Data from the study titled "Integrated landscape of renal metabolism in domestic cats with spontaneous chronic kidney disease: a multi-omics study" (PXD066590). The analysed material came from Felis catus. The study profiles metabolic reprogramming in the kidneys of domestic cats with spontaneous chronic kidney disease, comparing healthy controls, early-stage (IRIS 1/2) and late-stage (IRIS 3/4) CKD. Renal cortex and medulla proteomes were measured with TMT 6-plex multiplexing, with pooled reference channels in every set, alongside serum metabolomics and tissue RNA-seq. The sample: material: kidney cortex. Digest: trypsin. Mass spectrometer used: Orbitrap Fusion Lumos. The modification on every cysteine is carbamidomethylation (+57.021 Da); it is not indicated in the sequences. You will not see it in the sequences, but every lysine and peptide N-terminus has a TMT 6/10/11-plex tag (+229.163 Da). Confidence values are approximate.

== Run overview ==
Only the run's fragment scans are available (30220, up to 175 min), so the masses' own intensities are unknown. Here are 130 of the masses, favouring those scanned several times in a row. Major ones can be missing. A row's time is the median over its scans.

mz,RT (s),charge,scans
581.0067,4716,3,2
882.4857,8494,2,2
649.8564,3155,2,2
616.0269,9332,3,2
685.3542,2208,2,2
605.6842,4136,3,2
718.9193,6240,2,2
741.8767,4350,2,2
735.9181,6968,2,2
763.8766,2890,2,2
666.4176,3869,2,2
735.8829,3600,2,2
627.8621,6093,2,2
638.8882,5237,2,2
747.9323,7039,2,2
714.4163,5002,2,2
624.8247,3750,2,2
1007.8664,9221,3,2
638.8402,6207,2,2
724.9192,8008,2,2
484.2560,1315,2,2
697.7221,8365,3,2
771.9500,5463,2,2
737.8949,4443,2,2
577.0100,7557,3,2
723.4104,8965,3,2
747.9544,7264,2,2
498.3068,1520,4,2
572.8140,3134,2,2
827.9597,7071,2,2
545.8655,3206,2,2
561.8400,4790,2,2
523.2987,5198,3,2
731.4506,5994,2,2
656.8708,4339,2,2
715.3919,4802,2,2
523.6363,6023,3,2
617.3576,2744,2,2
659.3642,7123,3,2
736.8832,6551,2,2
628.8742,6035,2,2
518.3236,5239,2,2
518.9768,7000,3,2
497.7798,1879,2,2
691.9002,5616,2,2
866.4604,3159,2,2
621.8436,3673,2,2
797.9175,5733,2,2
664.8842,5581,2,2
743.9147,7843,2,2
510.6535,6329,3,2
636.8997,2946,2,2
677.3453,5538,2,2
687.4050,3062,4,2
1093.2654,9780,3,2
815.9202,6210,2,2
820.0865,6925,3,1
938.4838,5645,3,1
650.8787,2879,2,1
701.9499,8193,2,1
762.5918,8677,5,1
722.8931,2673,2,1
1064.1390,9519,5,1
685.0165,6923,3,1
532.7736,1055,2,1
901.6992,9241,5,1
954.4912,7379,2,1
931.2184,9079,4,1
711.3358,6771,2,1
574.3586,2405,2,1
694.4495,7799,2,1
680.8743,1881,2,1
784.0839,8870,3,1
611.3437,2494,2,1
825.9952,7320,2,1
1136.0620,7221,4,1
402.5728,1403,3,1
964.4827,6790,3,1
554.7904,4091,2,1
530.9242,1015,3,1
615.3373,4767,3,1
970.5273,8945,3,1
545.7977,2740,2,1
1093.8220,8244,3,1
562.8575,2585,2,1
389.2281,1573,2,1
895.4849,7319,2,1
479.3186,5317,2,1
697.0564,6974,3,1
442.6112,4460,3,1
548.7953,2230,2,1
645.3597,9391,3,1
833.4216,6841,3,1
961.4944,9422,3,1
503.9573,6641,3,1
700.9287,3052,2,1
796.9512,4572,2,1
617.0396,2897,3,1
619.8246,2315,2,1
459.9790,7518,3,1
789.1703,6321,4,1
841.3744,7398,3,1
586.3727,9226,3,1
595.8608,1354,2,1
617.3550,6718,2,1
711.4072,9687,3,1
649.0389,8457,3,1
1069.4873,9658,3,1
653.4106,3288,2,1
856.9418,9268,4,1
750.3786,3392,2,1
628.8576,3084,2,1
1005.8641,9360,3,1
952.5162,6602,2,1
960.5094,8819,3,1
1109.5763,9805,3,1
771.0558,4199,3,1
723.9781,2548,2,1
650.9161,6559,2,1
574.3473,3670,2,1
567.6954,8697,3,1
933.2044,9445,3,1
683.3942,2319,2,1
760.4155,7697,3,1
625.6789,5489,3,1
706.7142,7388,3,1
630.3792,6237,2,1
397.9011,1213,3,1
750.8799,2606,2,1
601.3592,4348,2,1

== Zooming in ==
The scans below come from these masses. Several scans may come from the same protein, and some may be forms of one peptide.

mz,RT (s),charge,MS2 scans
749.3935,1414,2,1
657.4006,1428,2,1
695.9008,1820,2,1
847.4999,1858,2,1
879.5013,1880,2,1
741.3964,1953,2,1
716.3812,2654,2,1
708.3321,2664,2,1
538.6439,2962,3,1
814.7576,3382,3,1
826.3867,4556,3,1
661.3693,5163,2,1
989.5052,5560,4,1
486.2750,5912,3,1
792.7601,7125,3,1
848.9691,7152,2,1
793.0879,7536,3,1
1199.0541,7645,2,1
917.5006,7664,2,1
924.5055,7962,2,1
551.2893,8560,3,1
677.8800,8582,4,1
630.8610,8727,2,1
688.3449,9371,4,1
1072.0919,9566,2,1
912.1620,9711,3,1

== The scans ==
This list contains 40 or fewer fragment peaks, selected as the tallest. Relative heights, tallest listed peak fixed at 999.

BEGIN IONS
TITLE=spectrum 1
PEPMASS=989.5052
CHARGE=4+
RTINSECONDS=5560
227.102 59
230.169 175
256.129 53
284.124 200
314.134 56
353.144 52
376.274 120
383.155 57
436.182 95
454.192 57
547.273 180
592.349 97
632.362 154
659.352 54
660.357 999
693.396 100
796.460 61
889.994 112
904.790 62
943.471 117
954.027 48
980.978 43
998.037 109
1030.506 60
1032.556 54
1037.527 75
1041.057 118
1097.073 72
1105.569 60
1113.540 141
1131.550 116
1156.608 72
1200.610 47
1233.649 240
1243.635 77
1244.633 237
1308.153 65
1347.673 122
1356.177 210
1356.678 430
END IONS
Peak labels: int(PE) (227.10) | whole tag (230.17) | int(PGE) (284.12) | int(PES) (314.13) | y1+ (376.27) | b3+ (547.27) | y3+ (592.35) | a4+ (632.36) | b4+ (660.36) | y4+ (693.40) | y13++ (889.99) | b7+ (943.47) | y14++ (954.03) | b8+ (1030.51) | y8+ (1037.53) | y16++ (1041.06) | y17-NH3++ (1097.07) | y17++ (1105.57) | b9-H2O+ (1113.54) | b9+ (1131.55) | y10+ (1233.65) | b10+ (1244.63) | y22-NH3++ (1347.67) | y22++ (1356.18) | y22++ iso1 (1356.68)
ID: EMGIPGESTLPESSTESSQSTKPVSGAETSEK
How sure: 0.90

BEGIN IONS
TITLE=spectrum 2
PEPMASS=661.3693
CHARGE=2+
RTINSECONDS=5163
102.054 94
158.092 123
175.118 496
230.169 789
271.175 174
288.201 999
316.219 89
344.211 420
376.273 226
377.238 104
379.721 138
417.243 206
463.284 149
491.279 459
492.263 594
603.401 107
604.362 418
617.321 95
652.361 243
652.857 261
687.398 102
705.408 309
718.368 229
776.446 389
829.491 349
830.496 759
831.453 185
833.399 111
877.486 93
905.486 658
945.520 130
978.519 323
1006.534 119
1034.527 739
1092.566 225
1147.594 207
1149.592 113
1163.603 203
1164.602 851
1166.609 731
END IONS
Peak labels: Imm-E (102.05) | y1-NH3+ (158.09) | y1+ (175.12) | whole tag (230.17) | y2-NH3+ (271.18) | y2+ (288.20) | a1+ (316.22) | b1+ (344.21) | y3+ (417.24) | a2+ (463.28) | b2+ (491.28) | b3+ (604.36) | y5+ (617.32) | precursor-H2O++ (652.36) | precursor-NH3++ (652.86) | b4-H2O+ (687.40) | b4+ (705.41) | y6+ (718.37) | b5+ (776.45) | y7+ (831.45) | b6+ (905.49) | y8+ (978.52) | a7+ (1006.53) | b7+ (1034.53)
ID: NFITAEELR
How sure: 0.99

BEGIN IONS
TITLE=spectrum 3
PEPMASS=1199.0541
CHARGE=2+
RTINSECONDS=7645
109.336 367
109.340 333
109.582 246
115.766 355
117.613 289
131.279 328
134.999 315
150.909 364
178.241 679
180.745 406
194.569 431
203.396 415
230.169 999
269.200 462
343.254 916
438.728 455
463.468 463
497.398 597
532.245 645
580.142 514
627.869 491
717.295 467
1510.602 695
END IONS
Peak labels: whole tag (230.17) | b1+ (343.25) | y4+ (532.25) | y12+ (1510.60)
ID: IPYHFPMEFTEEDNQDR
How sure: 0.60

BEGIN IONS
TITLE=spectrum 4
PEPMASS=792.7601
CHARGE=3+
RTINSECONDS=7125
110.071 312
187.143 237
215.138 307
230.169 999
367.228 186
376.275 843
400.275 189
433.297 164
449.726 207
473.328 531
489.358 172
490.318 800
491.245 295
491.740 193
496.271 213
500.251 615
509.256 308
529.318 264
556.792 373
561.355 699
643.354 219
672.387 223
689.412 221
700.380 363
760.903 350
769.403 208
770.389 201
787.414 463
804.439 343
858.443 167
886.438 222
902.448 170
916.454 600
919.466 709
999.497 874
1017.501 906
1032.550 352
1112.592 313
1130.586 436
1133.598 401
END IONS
Peak labels: int(TL-CO) (187.14) | int(TL) (215.14) | whole tag (230.17) | y1+ (376.28) | b2+ (400.28) | y2+ (490.32) | b3+ (529.32) | y3+ (561.36) | b4+ (643.35) | y4-NH3+ (672.39) | y4+ (689.41) | b5+ (700.38) | b6-H2O+ (769.40) | b6-NH3+ (770.39) | b6+ (787.41) | y5+ (804.44) | y6-NH3+ (902.45) | b7+ (916.45) | y6+ (919.47) | b8-H2O+ (999.50) | b8+ (1017.50) | y7+ (1032.55) | b9+ (1130.59) | y8+ (1133.60)
ID: AVENGSETLLTLDDQANK
How sure: 0.99

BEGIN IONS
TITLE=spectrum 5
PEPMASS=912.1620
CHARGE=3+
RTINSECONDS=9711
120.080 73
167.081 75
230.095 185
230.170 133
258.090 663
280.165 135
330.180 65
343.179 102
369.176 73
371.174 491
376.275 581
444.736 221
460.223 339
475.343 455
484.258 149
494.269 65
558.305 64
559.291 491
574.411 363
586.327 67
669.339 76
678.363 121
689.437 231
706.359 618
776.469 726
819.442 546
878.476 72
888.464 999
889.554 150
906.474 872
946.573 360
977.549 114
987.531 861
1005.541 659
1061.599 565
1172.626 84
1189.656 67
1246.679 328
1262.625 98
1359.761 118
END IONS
Peak labels: nothing assigned
ID: unknown

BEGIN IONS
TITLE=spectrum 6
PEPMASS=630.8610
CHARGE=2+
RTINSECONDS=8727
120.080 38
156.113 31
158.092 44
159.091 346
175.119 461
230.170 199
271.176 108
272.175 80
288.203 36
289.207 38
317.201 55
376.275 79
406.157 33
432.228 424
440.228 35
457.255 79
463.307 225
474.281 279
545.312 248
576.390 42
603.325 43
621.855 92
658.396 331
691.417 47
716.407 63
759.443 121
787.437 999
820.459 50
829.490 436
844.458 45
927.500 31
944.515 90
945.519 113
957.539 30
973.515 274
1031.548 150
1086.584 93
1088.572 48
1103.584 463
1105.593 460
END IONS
Peak labels: y1-NH3+ (158.09) | Imm-W (159.09) | y1+ (175.12) | whole tag (230.17) | y2-NH3+ (271.18) | y2+ (288.20) | a1+ (289.21) | b1+ (317.20) | b2+ (432.23) | y3-NH3+ (457.26) | y3+ (474.28) | b3+ (545.31) | y4+ (603.33) | precursor-H2O++ (621.86) | b4+ (658.40) | y5+ (716.41) | a5+ (759.44) | b5+ (787.44) | y6+ (829.49) | y7-NH3+ (927.50) | y7+ (944.52) | a6+ (945.52) | b6+ (973.52)
ID: SDLLEWIR
How sure: 0.99

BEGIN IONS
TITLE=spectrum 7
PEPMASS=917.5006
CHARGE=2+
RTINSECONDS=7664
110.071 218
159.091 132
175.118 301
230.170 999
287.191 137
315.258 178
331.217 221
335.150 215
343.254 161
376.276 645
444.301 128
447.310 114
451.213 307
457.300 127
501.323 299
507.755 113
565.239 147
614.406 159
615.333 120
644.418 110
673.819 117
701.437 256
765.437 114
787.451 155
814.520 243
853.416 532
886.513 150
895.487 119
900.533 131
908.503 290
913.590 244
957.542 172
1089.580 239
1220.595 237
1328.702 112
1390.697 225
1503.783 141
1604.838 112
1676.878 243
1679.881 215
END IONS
Peak labels: y1+ (175.12) | whole tag (230.17) | b1+ (331.22) | y2+ (335.15) | b2+ (444.30) | b3+ (501.32) | y4+ (565.24) | b4+ (614.41) | b5+ (701.44) | b6+ (814.52) | b7+ (913.59) | y10+ (1220.60) | y12+ (1390.70) | y13+ (1503.78)
ID: TLGISLVQVETECR
How sure: 0.99

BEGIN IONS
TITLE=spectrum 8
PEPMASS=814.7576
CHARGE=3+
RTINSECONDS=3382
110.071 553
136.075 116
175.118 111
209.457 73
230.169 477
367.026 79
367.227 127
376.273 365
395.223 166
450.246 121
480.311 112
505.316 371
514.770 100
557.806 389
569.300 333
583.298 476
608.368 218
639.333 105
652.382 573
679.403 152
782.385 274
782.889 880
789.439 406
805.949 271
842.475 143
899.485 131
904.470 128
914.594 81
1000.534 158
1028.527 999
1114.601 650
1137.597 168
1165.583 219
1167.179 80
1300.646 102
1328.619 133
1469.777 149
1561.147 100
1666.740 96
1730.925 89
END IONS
Peak labels: Imm-H (110.07) | Imm-Y (136.08) | whole tag (230.17) | b1+ (367.23) | y1+ (376.27) | y4++ (395.22) | b6++ (450.25) | b2+ (480.31) | y2+ (505.32) | b7++ (514.77) | y7++ (557.81) | b8++ (583.30) | b3+ (608.37) | y8++ (639.33) | y3+ (652.38) | b4+ (679.40) | y4+ (789.44) | b5+ (842.48) | b6+ (899.49) | y5+ (904.47) | y6-NH3+ (1000.53) | b7+ (1028.53) | y7+ (1114.60) | a8+ (1137.60) | b8+ (1165.58)
ID: HLQAYGEHYPLDHFEK
How sure: 0.99

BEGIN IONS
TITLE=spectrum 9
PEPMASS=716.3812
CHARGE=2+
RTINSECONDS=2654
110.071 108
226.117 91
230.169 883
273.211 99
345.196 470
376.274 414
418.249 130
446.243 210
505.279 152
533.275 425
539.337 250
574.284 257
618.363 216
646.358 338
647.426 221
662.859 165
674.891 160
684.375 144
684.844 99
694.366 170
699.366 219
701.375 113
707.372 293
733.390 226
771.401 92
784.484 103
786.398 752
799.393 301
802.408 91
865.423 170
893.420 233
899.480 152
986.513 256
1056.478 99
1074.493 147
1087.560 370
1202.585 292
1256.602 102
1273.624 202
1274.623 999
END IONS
Peak labels: whole tag (230.17) | b1+ (345.20) | y1+ (376.27) | a2+ (418.25) | b2+ (446.24) | a3+ (505.28) | b3+ (533.28) | y2+ (539.34) | a4+ (618.36) | b4+ (646.36) | y3+ (699.37) | precursor-H2O++ (707.37) | b5+ (733.39) | y4+ (786.40) | a6+ (865.42) | b6+ (893.42) | y5+ (899.48) | y6+ (986.51) | b7+ (1056.48) | y7+ (1087.56)
ID: DTSISCYK
How sure: 0.99

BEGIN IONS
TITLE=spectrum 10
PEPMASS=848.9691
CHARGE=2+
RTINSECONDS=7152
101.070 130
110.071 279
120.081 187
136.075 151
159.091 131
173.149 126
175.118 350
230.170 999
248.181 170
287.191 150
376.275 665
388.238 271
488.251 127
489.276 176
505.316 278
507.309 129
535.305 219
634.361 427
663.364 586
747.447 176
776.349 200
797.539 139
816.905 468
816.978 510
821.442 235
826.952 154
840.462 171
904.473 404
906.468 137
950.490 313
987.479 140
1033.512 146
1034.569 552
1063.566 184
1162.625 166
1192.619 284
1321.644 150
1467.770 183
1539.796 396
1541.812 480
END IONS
Peak labels: Imm-Q (101.07) | Imm-F (120.08) | Imm-W (159.09) | whole tag (230.17) | b1+ (287.19) | y1+ (376.28) | b2+ (388.24) | y2+ (505.32) | a3+ (507.31) | b3+ (535.31) | y3+ (634.36) | b4+ (663.36) | y4+ (747.45) | b6+ (950.49) | y6+ (1034.57) | b7+ (1063.57) | y7+ (1162.63) | b8+ (1192.62)
ID: GTFQWTIEEK
How sure: 0.99

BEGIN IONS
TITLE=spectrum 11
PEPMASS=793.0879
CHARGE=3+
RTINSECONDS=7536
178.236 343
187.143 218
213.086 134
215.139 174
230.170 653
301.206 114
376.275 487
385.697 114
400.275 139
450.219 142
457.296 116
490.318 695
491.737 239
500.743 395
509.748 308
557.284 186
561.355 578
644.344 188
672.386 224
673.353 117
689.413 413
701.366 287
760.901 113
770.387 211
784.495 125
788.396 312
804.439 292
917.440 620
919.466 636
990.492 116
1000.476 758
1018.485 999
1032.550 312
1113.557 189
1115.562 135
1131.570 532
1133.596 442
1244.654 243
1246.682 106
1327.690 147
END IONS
Against scan 4, the neutral mass is about 0.98 Da heavier. Recurring here: that scan's y1+, y2+, y3+, y4+, y5+, y6+, y7+ and y8+. Shifted by that mass: scan 4's b4+ to 644.34, b5+ to 701.37, b6+ to 788.40, b7+ to 917.44, b8+ to 1018.49.
Peak labels: int(TL-CO) (187.14) | int(TL) (215.14) | whole tag (230.17) | b1+ (301.21) | y1+ (376.28) | b2+ (400.28) | y2+ (490.32) | y3+ (561.36) | b4+ (644.34) | y4-NH3+ (672.39) | y4+ (689.41) | b5+ (701.37) | b6-H2O+ (770.39) | b6+ (788.40) | y5+ (804.44) | b7+ (917.44) | y6+ (919.47) | a8+ (990.49) | b8-H2O+ (1000.48) | b8+ (1018.49) | y7+ (1032.55) | b9-H2O+ (1113.56) | b9+ (1131.57) | y8+ (1133.60) | b10+ (1244.65) | y9+ (1246.68) | b11-H2O+ (1327.69)
ID: AVEN[Deamidated]GSETLLTLDDQANK
How sure: 0.98

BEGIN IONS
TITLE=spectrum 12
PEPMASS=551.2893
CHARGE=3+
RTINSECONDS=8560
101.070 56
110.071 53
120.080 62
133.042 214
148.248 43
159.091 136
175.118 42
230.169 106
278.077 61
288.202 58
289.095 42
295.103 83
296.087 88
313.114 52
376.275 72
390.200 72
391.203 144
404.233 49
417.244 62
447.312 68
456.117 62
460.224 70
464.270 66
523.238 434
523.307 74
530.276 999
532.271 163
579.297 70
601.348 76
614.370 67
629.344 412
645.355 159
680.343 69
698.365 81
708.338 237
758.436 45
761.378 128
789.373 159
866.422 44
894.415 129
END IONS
Peak labels: Imm-W (159.09) | y1+ (175.12) | whole tag (230.17) | y2+ (288.20) | y3+ (417.24) | y4+ (532.27) | b3+ (579.30) | y5+ (645.36) | a4+ (680.34) | b4+ (708.34) | y6+ (758.44) | a5+ (866.42) | b5+ (894.42)
ID: GYEEWLLN[Deamidated]EIR
How sure: 0.99

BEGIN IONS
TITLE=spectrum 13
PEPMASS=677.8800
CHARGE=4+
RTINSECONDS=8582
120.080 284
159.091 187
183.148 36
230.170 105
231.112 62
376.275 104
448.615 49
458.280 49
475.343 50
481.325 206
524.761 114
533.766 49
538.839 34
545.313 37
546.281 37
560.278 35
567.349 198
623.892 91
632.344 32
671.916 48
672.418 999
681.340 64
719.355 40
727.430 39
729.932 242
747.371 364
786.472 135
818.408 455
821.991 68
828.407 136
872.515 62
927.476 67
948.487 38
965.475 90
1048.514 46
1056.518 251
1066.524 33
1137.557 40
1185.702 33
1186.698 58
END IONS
Peak labels: Imm-F (120.08) | whole tag (230.17) | y1+ (376.28) | y8+++ (448.62) | b2+ (458.28) | y2+ (475.34) | y4++ (481.33) | y5++ (538.84) | b3+ (545.31) | y6++ (567.35) | y7++ (623.89) | b4+ (632.34) | y8++ (672.42) | y9++ (729.93) | b5+ (747.37) | y10++ (786.47) | b6+ (818.41) | y11++ (821.99) | y12++ (872.52) | b7+ (965.48) | b8-H2O+ (1048.51) | b8+ (1066.52) | b9+ (1137.56)
ID: DISSDAFTALDPLGDKEVK
How sure: 0.99

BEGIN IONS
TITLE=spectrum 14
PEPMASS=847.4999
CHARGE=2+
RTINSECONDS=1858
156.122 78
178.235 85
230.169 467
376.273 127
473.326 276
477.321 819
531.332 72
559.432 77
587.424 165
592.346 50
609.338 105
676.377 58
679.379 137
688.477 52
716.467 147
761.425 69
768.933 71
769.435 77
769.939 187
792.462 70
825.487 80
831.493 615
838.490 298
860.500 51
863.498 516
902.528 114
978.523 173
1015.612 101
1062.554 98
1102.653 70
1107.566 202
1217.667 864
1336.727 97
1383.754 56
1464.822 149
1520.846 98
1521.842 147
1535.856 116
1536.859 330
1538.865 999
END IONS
Peak labels: whole tag (230.17) | y1+ (376.27) | y2+ (477.32) | a1+ (559.43) | b1+ (587.42) | y3+ (592.35) | b7++ (609.34) | y4+ (679.38) | a2+ (688.48) | b2+ (716.47) | y5+ (792.46) | b3+ (831.49) | precursor-H2O++ (838.49) | y6+ (863.50) | b4+ (902.53) | y7+ (978.52) | b5+ (1015.61) | b6+ (1102.65) | y8+ (1107.57) | b7+ (1217.67)
ID: KEDALSDTK
How sure: 0.99

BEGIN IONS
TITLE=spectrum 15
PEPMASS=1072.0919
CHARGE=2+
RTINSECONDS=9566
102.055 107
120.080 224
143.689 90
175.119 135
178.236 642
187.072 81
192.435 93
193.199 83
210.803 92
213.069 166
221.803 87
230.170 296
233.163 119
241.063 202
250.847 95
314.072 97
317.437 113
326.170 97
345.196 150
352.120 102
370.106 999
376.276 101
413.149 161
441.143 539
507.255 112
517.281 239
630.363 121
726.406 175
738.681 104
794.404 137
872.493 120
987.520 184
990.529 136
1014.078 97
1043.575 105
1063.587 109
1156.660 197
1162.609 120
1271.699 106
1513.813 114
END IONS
Peak labels: Imm-E (102.06) | y1+ (175.12) | whole tag (230.17) | b1+ (345.20) | b3+ (517.28) | b4+ (630.36) | b6+ (872.49) | b7+ (987.52) | y10+ (1043.58) | precursor-NH3++ (1063.59) | y11+ (1156.66) | y12+ (1271.70) | y14+ (1513.81)
ID: DTALLEDLGQASGLLLER
How sure: 0.90

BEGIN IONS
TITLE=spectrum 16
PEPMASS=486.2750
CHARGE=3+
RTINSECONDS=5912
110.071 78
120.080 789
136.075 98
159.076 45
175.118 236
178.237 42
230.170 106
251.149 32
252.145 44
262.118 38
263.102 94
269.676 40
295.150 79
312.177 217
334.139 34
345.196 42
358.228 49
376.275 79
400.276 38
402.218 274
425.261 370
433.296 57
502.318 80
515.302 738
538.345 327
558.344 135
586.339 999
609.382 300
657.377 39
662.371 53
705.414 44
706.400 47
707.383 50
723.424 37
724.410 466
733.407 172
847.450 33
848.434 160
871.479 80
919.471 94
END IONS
Peak labels: Imm-H (110.07) | Imm-F (120.08) | y1+ (175.12) | whole tag (230.17) | int(IH) (251.15) | int(FN[Deamidated]) (263.10) | y4++ (269.68) | y2-NH3+ (295.15) | y2+ (312.18) | int(AFN[Deamidated]) (334.14) | b1+ (345.20) | b2+ (402.22) | y3+ (425.26) | b3+ (515.30) | y4+ (538.35) | a4+ (558.34) | b4+ (586.34) | y5+ (609.38) | a5+ (705.41) | y6-NH3+ (707.38) | y6+ (724.41) | b5+ (733.41) | b6+ (848.43) | y7+ (871.48) | b7+ (919.47)
ID: DGLAFN[Deamidated]ALIHR
How sure: 0.99

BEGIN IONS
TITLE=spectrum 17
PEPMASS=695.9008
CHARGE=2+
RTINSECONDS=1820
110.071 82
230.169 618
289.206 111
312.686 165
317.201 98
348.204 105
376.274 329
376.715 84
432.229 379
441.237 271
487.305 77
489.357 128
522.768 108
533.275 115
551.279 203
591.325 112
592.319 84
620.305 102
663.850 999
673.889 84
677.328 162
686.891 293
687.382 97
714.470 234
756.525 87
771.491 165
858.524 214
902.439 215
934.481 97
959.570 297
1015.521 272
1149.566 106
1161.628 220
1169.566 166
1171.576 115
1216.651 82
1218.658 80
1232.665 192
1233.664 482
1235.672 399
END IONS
Peak labels: whole tag (230.17) | a1+ (289.21) | b1+ (317.20) | y1+ (376.27) | b2+ (432.23) | y2+ (489.36) | b3+ (533.28) | b4+ (620.31) | b5+ (677.33) | precursor-H2O++ (686.89) | precursor-NH3++ (687.38) | y4+ (714.47) | y5+ (771.49) | y6+ (858.52) | b7+ (902.44) | y7+ (959.57) | b8+ (1015.52)
ID: SDTSGPQIK
How sure: 0.99

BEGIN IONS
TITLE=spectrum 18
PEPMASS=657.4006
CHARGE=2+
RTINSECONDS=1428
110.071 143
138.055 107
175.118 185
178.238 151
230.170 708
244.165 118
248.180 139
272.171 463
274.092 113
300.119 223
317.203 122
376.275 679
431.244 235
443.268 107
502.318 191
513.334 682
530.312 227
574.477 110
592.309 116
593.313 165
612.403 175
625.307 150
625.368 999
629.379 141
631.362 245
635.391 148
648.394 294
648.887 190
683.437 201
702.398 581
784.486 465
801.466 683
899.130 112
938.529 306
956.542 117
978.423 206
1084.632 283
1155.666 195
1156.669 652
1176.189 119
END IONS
Peak labels: Imm-H (110.07) | whole tag (230.17) | b1+ (317.20) | y1+ (376.28) | b2+ (431.24) | a3+ (502.32) | y2+ (513.33) | b3+ (530.31) | y3+ (612.40) | b4+ (631.36) | precursor-H2O++ (648.39) | precursor-NH3++ (648.89) | y4+ (683.44) | b5+ (702.40) | y5+ (784.49) | b6+ (801.47) | b7+ (938.53)
ID: SNVTAVHK
How sure: 0.99

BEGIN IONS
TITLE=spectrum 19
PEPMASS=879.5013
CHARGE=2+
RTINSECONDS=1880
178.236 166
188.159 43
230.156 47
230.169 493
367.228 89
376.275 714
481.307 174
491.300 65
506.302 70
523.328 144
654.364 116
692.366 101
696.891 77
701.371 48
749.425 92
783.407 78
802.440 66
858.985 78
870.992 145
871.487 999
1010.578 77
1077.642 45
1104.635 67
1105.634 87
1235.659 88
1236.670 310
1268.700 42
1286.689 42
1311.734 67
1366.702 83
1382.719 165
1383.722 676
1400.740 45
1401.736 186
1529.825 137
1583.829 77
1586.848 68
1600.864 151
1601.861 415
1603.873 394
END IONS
Peak labels: whole tag (230.17) | b1+ (367.23) | y1+ (376.28) | y2+ (491.30) | b2-NH3+ (506.30) | b2+ (523.33) | y3+ (654.36) | b4+ (749.43) | y4+ (783.41) | precursor-NH3++ (870.99) | b7+ (1104.64) | b7+ iso1 (1105.63) | y8+ (1235.66) | b9+ (1382.72)
ID: HRPELIEYDK
How sure: 0.99

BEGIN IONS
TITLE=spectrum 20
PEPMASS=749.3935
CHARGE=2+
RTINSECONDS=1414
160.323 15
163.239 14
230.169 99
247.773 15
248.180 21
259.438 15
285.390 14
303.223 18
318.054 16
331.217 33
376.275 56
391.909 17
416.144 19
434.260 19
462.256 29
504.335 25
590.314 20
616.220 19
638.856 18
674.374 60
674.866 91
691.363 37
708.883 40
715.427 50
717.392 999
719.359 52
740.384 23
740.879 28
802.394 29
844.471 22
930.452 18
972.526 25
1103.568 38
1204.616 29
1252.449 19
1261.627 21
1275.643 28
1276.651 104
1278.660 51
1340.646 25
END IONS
Peak labels: whole tag (230.17) | a1+ (303.22) | b1+ (331.22) | y1+ (376.28) | a2+ (434.26) | b2+ (462.26) | y2+ (504.34) | b3+ (590.31) | a4+ (691.36) | y4-CH4SO+ (715.43) | precursor-CH4SO++ (717.39) | b4+ (719.36) | precursor-H2O++ (740.38) | precursor-NH3++ (740.88) | b5-CH4SO+ (802.39) | y5-CH4SO+ (844.47) | b6-CH4SO+ (930.45) | y6-CH4SO+ (972.53) | y7-CH4SO+ (1103.57)
ID: TMQEM[Oxidation]QQK
How sure: 0.90

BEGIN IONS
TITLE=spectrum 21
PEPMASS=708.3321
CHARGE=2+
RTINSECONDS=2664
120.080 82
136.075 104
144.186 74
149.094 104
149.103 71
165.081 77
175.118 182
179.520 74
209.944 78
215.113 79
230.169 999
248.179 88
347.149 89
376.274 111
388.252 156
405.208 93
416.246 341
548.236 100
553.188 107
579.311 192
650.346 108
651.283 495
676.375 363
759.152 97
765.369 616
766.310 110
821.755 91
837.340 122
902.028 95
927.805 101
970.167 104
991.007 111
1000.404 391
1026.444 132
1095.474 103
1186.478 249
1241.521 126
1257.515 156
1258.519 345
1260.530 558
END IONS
Peak labels: Imm-Y (136.08) | y1+ (175.12) | y2-NH3+ (215.11) | whole tag (230.17) | a1+ (388.25) | b1+ (416.25) | b2+ (579.31) | b3+ (650.35) | y6+ (651.28) | b4+ (765.37) | y7+ (766.31) | y8+ (837.34) | y9+ (1000.40) | b6+ (1026.44) | b7-H2O+ (1095.47) | b9+ (1241.52)
ID: WYADCTSAGR
How sure: 0.99

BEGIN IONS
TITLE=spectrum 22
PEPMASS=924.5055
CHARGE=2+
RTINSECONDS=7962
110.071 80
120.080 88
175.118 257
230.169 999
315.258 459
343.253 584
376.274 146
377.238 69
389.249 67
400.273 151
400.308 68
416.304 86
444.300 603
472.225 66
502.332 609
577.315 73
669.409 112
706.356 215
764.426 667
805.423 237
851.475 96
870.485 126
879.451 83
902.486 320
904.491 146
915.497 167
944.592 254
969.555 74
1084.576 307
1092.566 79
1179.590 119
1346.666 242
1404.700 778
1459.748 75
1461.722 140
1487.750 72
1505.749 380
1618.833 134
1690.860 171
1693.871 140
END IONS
Peak labels: Imm-F (120.08) | y1+ (175.12) | whole tag (230.17) | a1+ (315.26) | b1+ (343.25) | y3+ (389.25) | a2+ (416.30) | b2+ (444.30) | y4+ (502.33) | b4+ (669.41) | y6+ (764.43) | b6+ (870.49) | y7+ (879.45) | precursor-H2O++ (915.50) | b7+ (969.56) | b8+ (1084.58) | y9+ (1092.57) | y10+ (1179.59) | b10+ (1346.67) | y12+ (1404.70) | b11+ (1459.75) | y13-H2O+ (1487.75) | y13+ (1505.75)
ID: ITPQSNVDFDLTLR
How sure: 0.99

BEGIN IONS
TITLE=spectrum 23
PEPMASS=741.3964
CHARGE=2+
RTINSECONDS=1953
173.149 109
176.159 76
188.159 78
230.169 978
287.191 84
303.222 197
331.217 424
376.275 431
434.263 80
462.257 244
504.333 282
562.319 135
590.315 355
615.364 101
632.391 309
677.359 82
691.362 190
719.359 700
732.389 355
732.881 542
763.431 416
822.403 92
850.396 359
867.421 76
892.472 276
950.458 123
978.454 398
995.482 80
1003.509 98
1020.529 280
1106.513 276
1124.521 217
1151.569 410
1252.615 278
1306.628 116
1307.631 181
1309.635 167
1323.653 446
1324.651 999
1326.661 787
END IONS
Compared with scan 20, the neutral mass is about 15.99 Da lighter. The peaks in common include that scan's b1+, b2+, b3+, b4+, y1+ and y2+.
Peak labels: whole tag (230.17) | a1+ (303.22) | b1+ (331.22) | y1+ (376.28) | a2+ (434.26) | b2+ (462.26) | y2+ (504.33) | a3+ (562.32) | b3+ (590.32) | y3-NH3+ (615.36) | y3+ (632.39) | a4+ (691.36) | b4+ (719.36) | precursor-H2O++ (732.39) | precursor-NH3++ (732.88) | y4+ (763.43) | a5+ (822.40) | b5+ (850.40) | y5+ (892.47) | a6+ (950.46) | b6+ (978.45) | y6-NH3+ (1003.51) | y6+ (1020.53) | b7+ (1106.51) | y7+ (1151.57)
ID: TMQEMQQK
How sure: 0.99

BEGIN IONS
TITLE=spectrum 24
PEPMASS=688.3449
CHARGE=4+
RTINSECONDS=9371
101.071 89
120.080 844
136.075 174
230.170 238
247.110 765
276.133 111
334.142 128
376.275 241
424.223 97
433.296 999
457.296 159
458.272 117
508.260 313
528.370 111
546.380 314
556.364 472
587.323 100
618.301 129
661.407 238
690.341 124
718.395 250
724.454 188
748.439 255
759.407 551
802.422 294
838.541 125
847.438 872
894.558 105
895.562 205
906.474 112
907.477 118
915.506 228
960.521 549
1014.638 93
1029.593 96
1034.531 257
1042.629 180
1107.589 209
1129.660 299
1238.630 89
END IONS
Peak labels: Imm-Q (101.07) | Imm-F (120.08) | Imm-Y (136.08) | whole tag (230.17) | y1+ (376.28) | y2+ (433.30) | b2+ (508.26) | y3-H2O+ (528.37) | y3+ (546.38) | y4+ (661.41) | b4+ (718.40) | y5+ (748.44) | b5+ (847.44) | y7-H2O+ (915.51) | b6+ (960.52) | b7+ (1107.59) | b8+ (1238.63)
ID: DYPLELFMAQCYGNASDLGK
How sure: 0.99

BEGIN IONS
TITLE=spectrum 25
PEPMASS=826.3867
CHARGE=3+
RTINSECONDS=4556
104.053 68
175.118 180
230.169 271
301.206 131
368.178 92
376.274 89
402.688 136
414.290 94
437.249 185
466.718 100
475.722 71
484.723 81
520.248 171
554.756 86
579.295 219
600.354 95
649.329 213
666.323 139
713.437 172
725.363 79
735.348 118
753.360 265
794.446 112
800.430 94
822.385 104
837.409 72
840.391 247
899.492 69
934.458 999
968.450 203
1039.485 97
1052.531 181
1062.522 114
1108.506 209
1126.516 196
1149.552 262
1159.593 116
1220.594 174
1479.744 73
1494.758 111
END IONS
Peak labels: Imm-M (104.05) | y1+ (175.12) | whole tag (230.17) | y3+ (437.25) | b3+ (579.30) | y5+ (649.33) | b4+ (666.32) | a5+ (725.36) | b5-H2O+ (735.35) | b5+ (753.36) | b6-H2O+ (822.39) | y7+ (837.41) | b6+ (840.39) | y8+ (934.46) | b7+ (968.45) | b8+ (1039.49) | y9+ (1062.52) | b9-H2O+ (1108.51) | b9+ (1126.52) | y10+ (1149.55) | y11+ (1220.59)
ID: DSFSSSQASMASQPTSPDVYR
How sure: 0.99

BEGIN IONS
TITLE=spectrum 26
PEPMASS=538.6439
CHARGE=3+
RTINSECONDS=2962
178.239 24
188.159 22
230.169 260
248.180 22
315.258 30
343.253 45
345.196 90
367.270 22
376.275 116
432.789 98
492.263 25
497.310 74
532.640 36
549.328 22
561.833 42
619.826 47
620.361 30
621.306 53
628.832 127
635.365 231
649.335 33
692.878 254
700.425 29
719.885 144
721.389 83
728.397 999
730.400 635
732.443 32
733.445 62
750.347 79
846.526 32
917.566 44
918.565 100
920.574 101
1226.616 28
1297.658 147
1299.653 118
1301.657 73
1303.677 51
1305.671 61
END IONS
Peak labels: whole tag (230.17) | b1+ (345.20) | y2++ (367.27) | y1+ (376.28) | y3++ (432.79) | b2+ (492.26) | y4++ (497.31) | precursor-H2O+++ (532.64) | y5++ (561.83) | b6++ (619.83) | b3+ (621.31) | y6++ (635.37) | b4+ (750.35)
ID: DFEEMKK
How sure: 0.99

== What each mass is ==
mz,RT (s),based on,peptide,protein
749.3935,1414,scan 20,TMQEM[Oxidation]QQK,ACTN4
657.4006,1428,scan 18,SNVTAVHK,IDH3A
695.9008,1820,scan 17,SDTSGPQIK,NUDC
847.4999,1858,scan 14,KEDALSDTK,CLU
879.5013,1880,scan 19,HRPELIEYDK,ACTN4
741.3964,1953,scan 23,TMQEMQQK,ACTN4
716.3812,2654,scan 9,DTSISCYK,FERMT2
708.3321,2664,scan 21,WYADCTSAGR,MRC1
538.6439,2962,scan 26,DFEEMKK,Cytochrome c oxidase subunit 6C (A0ABI7Y279)
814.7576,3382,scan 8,HLQAYGEHYPLDHFEK,TMEM91
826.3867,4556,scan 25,DSFSSSQASMASQPTSPDVYR,DAB2
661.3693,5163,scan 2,NFITAEELR,ACTN4
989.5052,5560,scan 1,EMGIPGESTLPESSTESSQSTKPVSGAETSEK,CLCC1
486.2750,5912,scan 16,DGLAFN[Deamidated]ALIHR,ACTN4
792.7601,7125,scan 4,AVENGSETLLTLDDQANK,DAB2
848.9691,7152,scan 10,GTFQWTIEEK,MRC1
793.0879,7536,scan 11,AVEN[Deamidated]GSETLLTLDDQANK,DAB2
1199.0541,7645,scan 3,IPYHFPMEFTEEDNQDR (uncertain),"CLU, if the peptide is right"
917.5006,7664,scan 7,TLGISLVQVETECR,CCDC22
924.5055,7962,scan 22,ITPQSNVDFDLTLR,METTL26
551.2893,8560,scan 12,GYEEWLLN[Deamidated]EIR,ACTN4
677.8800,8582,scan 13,DISSDAFTALDPLGDKEVK,DAB2
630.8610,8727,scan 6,SDLLEWIR,ACTN4
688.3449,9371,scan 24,DYPLELFMAQCYGNASDLGK,TMEM91
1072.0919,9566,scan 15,DTALLEDLGQASGLLLER,METTL26
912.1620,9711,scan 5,unknown,-

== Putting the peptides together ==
- Scans 2, 6, 12, 16, 19, 20 and 23: 6 peptides of Actinin alpha 4 (ACTN4, A0ABI8AA22). These scans cover residues 307-327, 416-423, 437-444, 509-519 and 973-981 of its 1078 residues.
- Scans 4, 11, 13 and 25: 3 peptides of PID domain-containing protein (DAB2, A0ABI8A4V7). These scans cover residues 188-205, 413-431 and 523-543 of its 551 residues.
- Scans 8 and 24: 2 peptides of 2-oxoisovalerate dehydrogenase subunit alpha (TMEM91, A0ABI7XAC1). These scans cover residues 267-286 and 529-544 of its 544 residues.
- Scans 10 and 21: 2 peptides of Mannose receptor C-type 1 (MRC1, A0ABI7XE34). These scans cover residues 178-187 and 574-583 of its 1455 residues.
- Scans 15 and 22: 2 peptides of Methyltransferase-like 26 (METTL26, A0ABI7WLE2). These scans cover residues 148-161 and 171-188 of its 204 residues.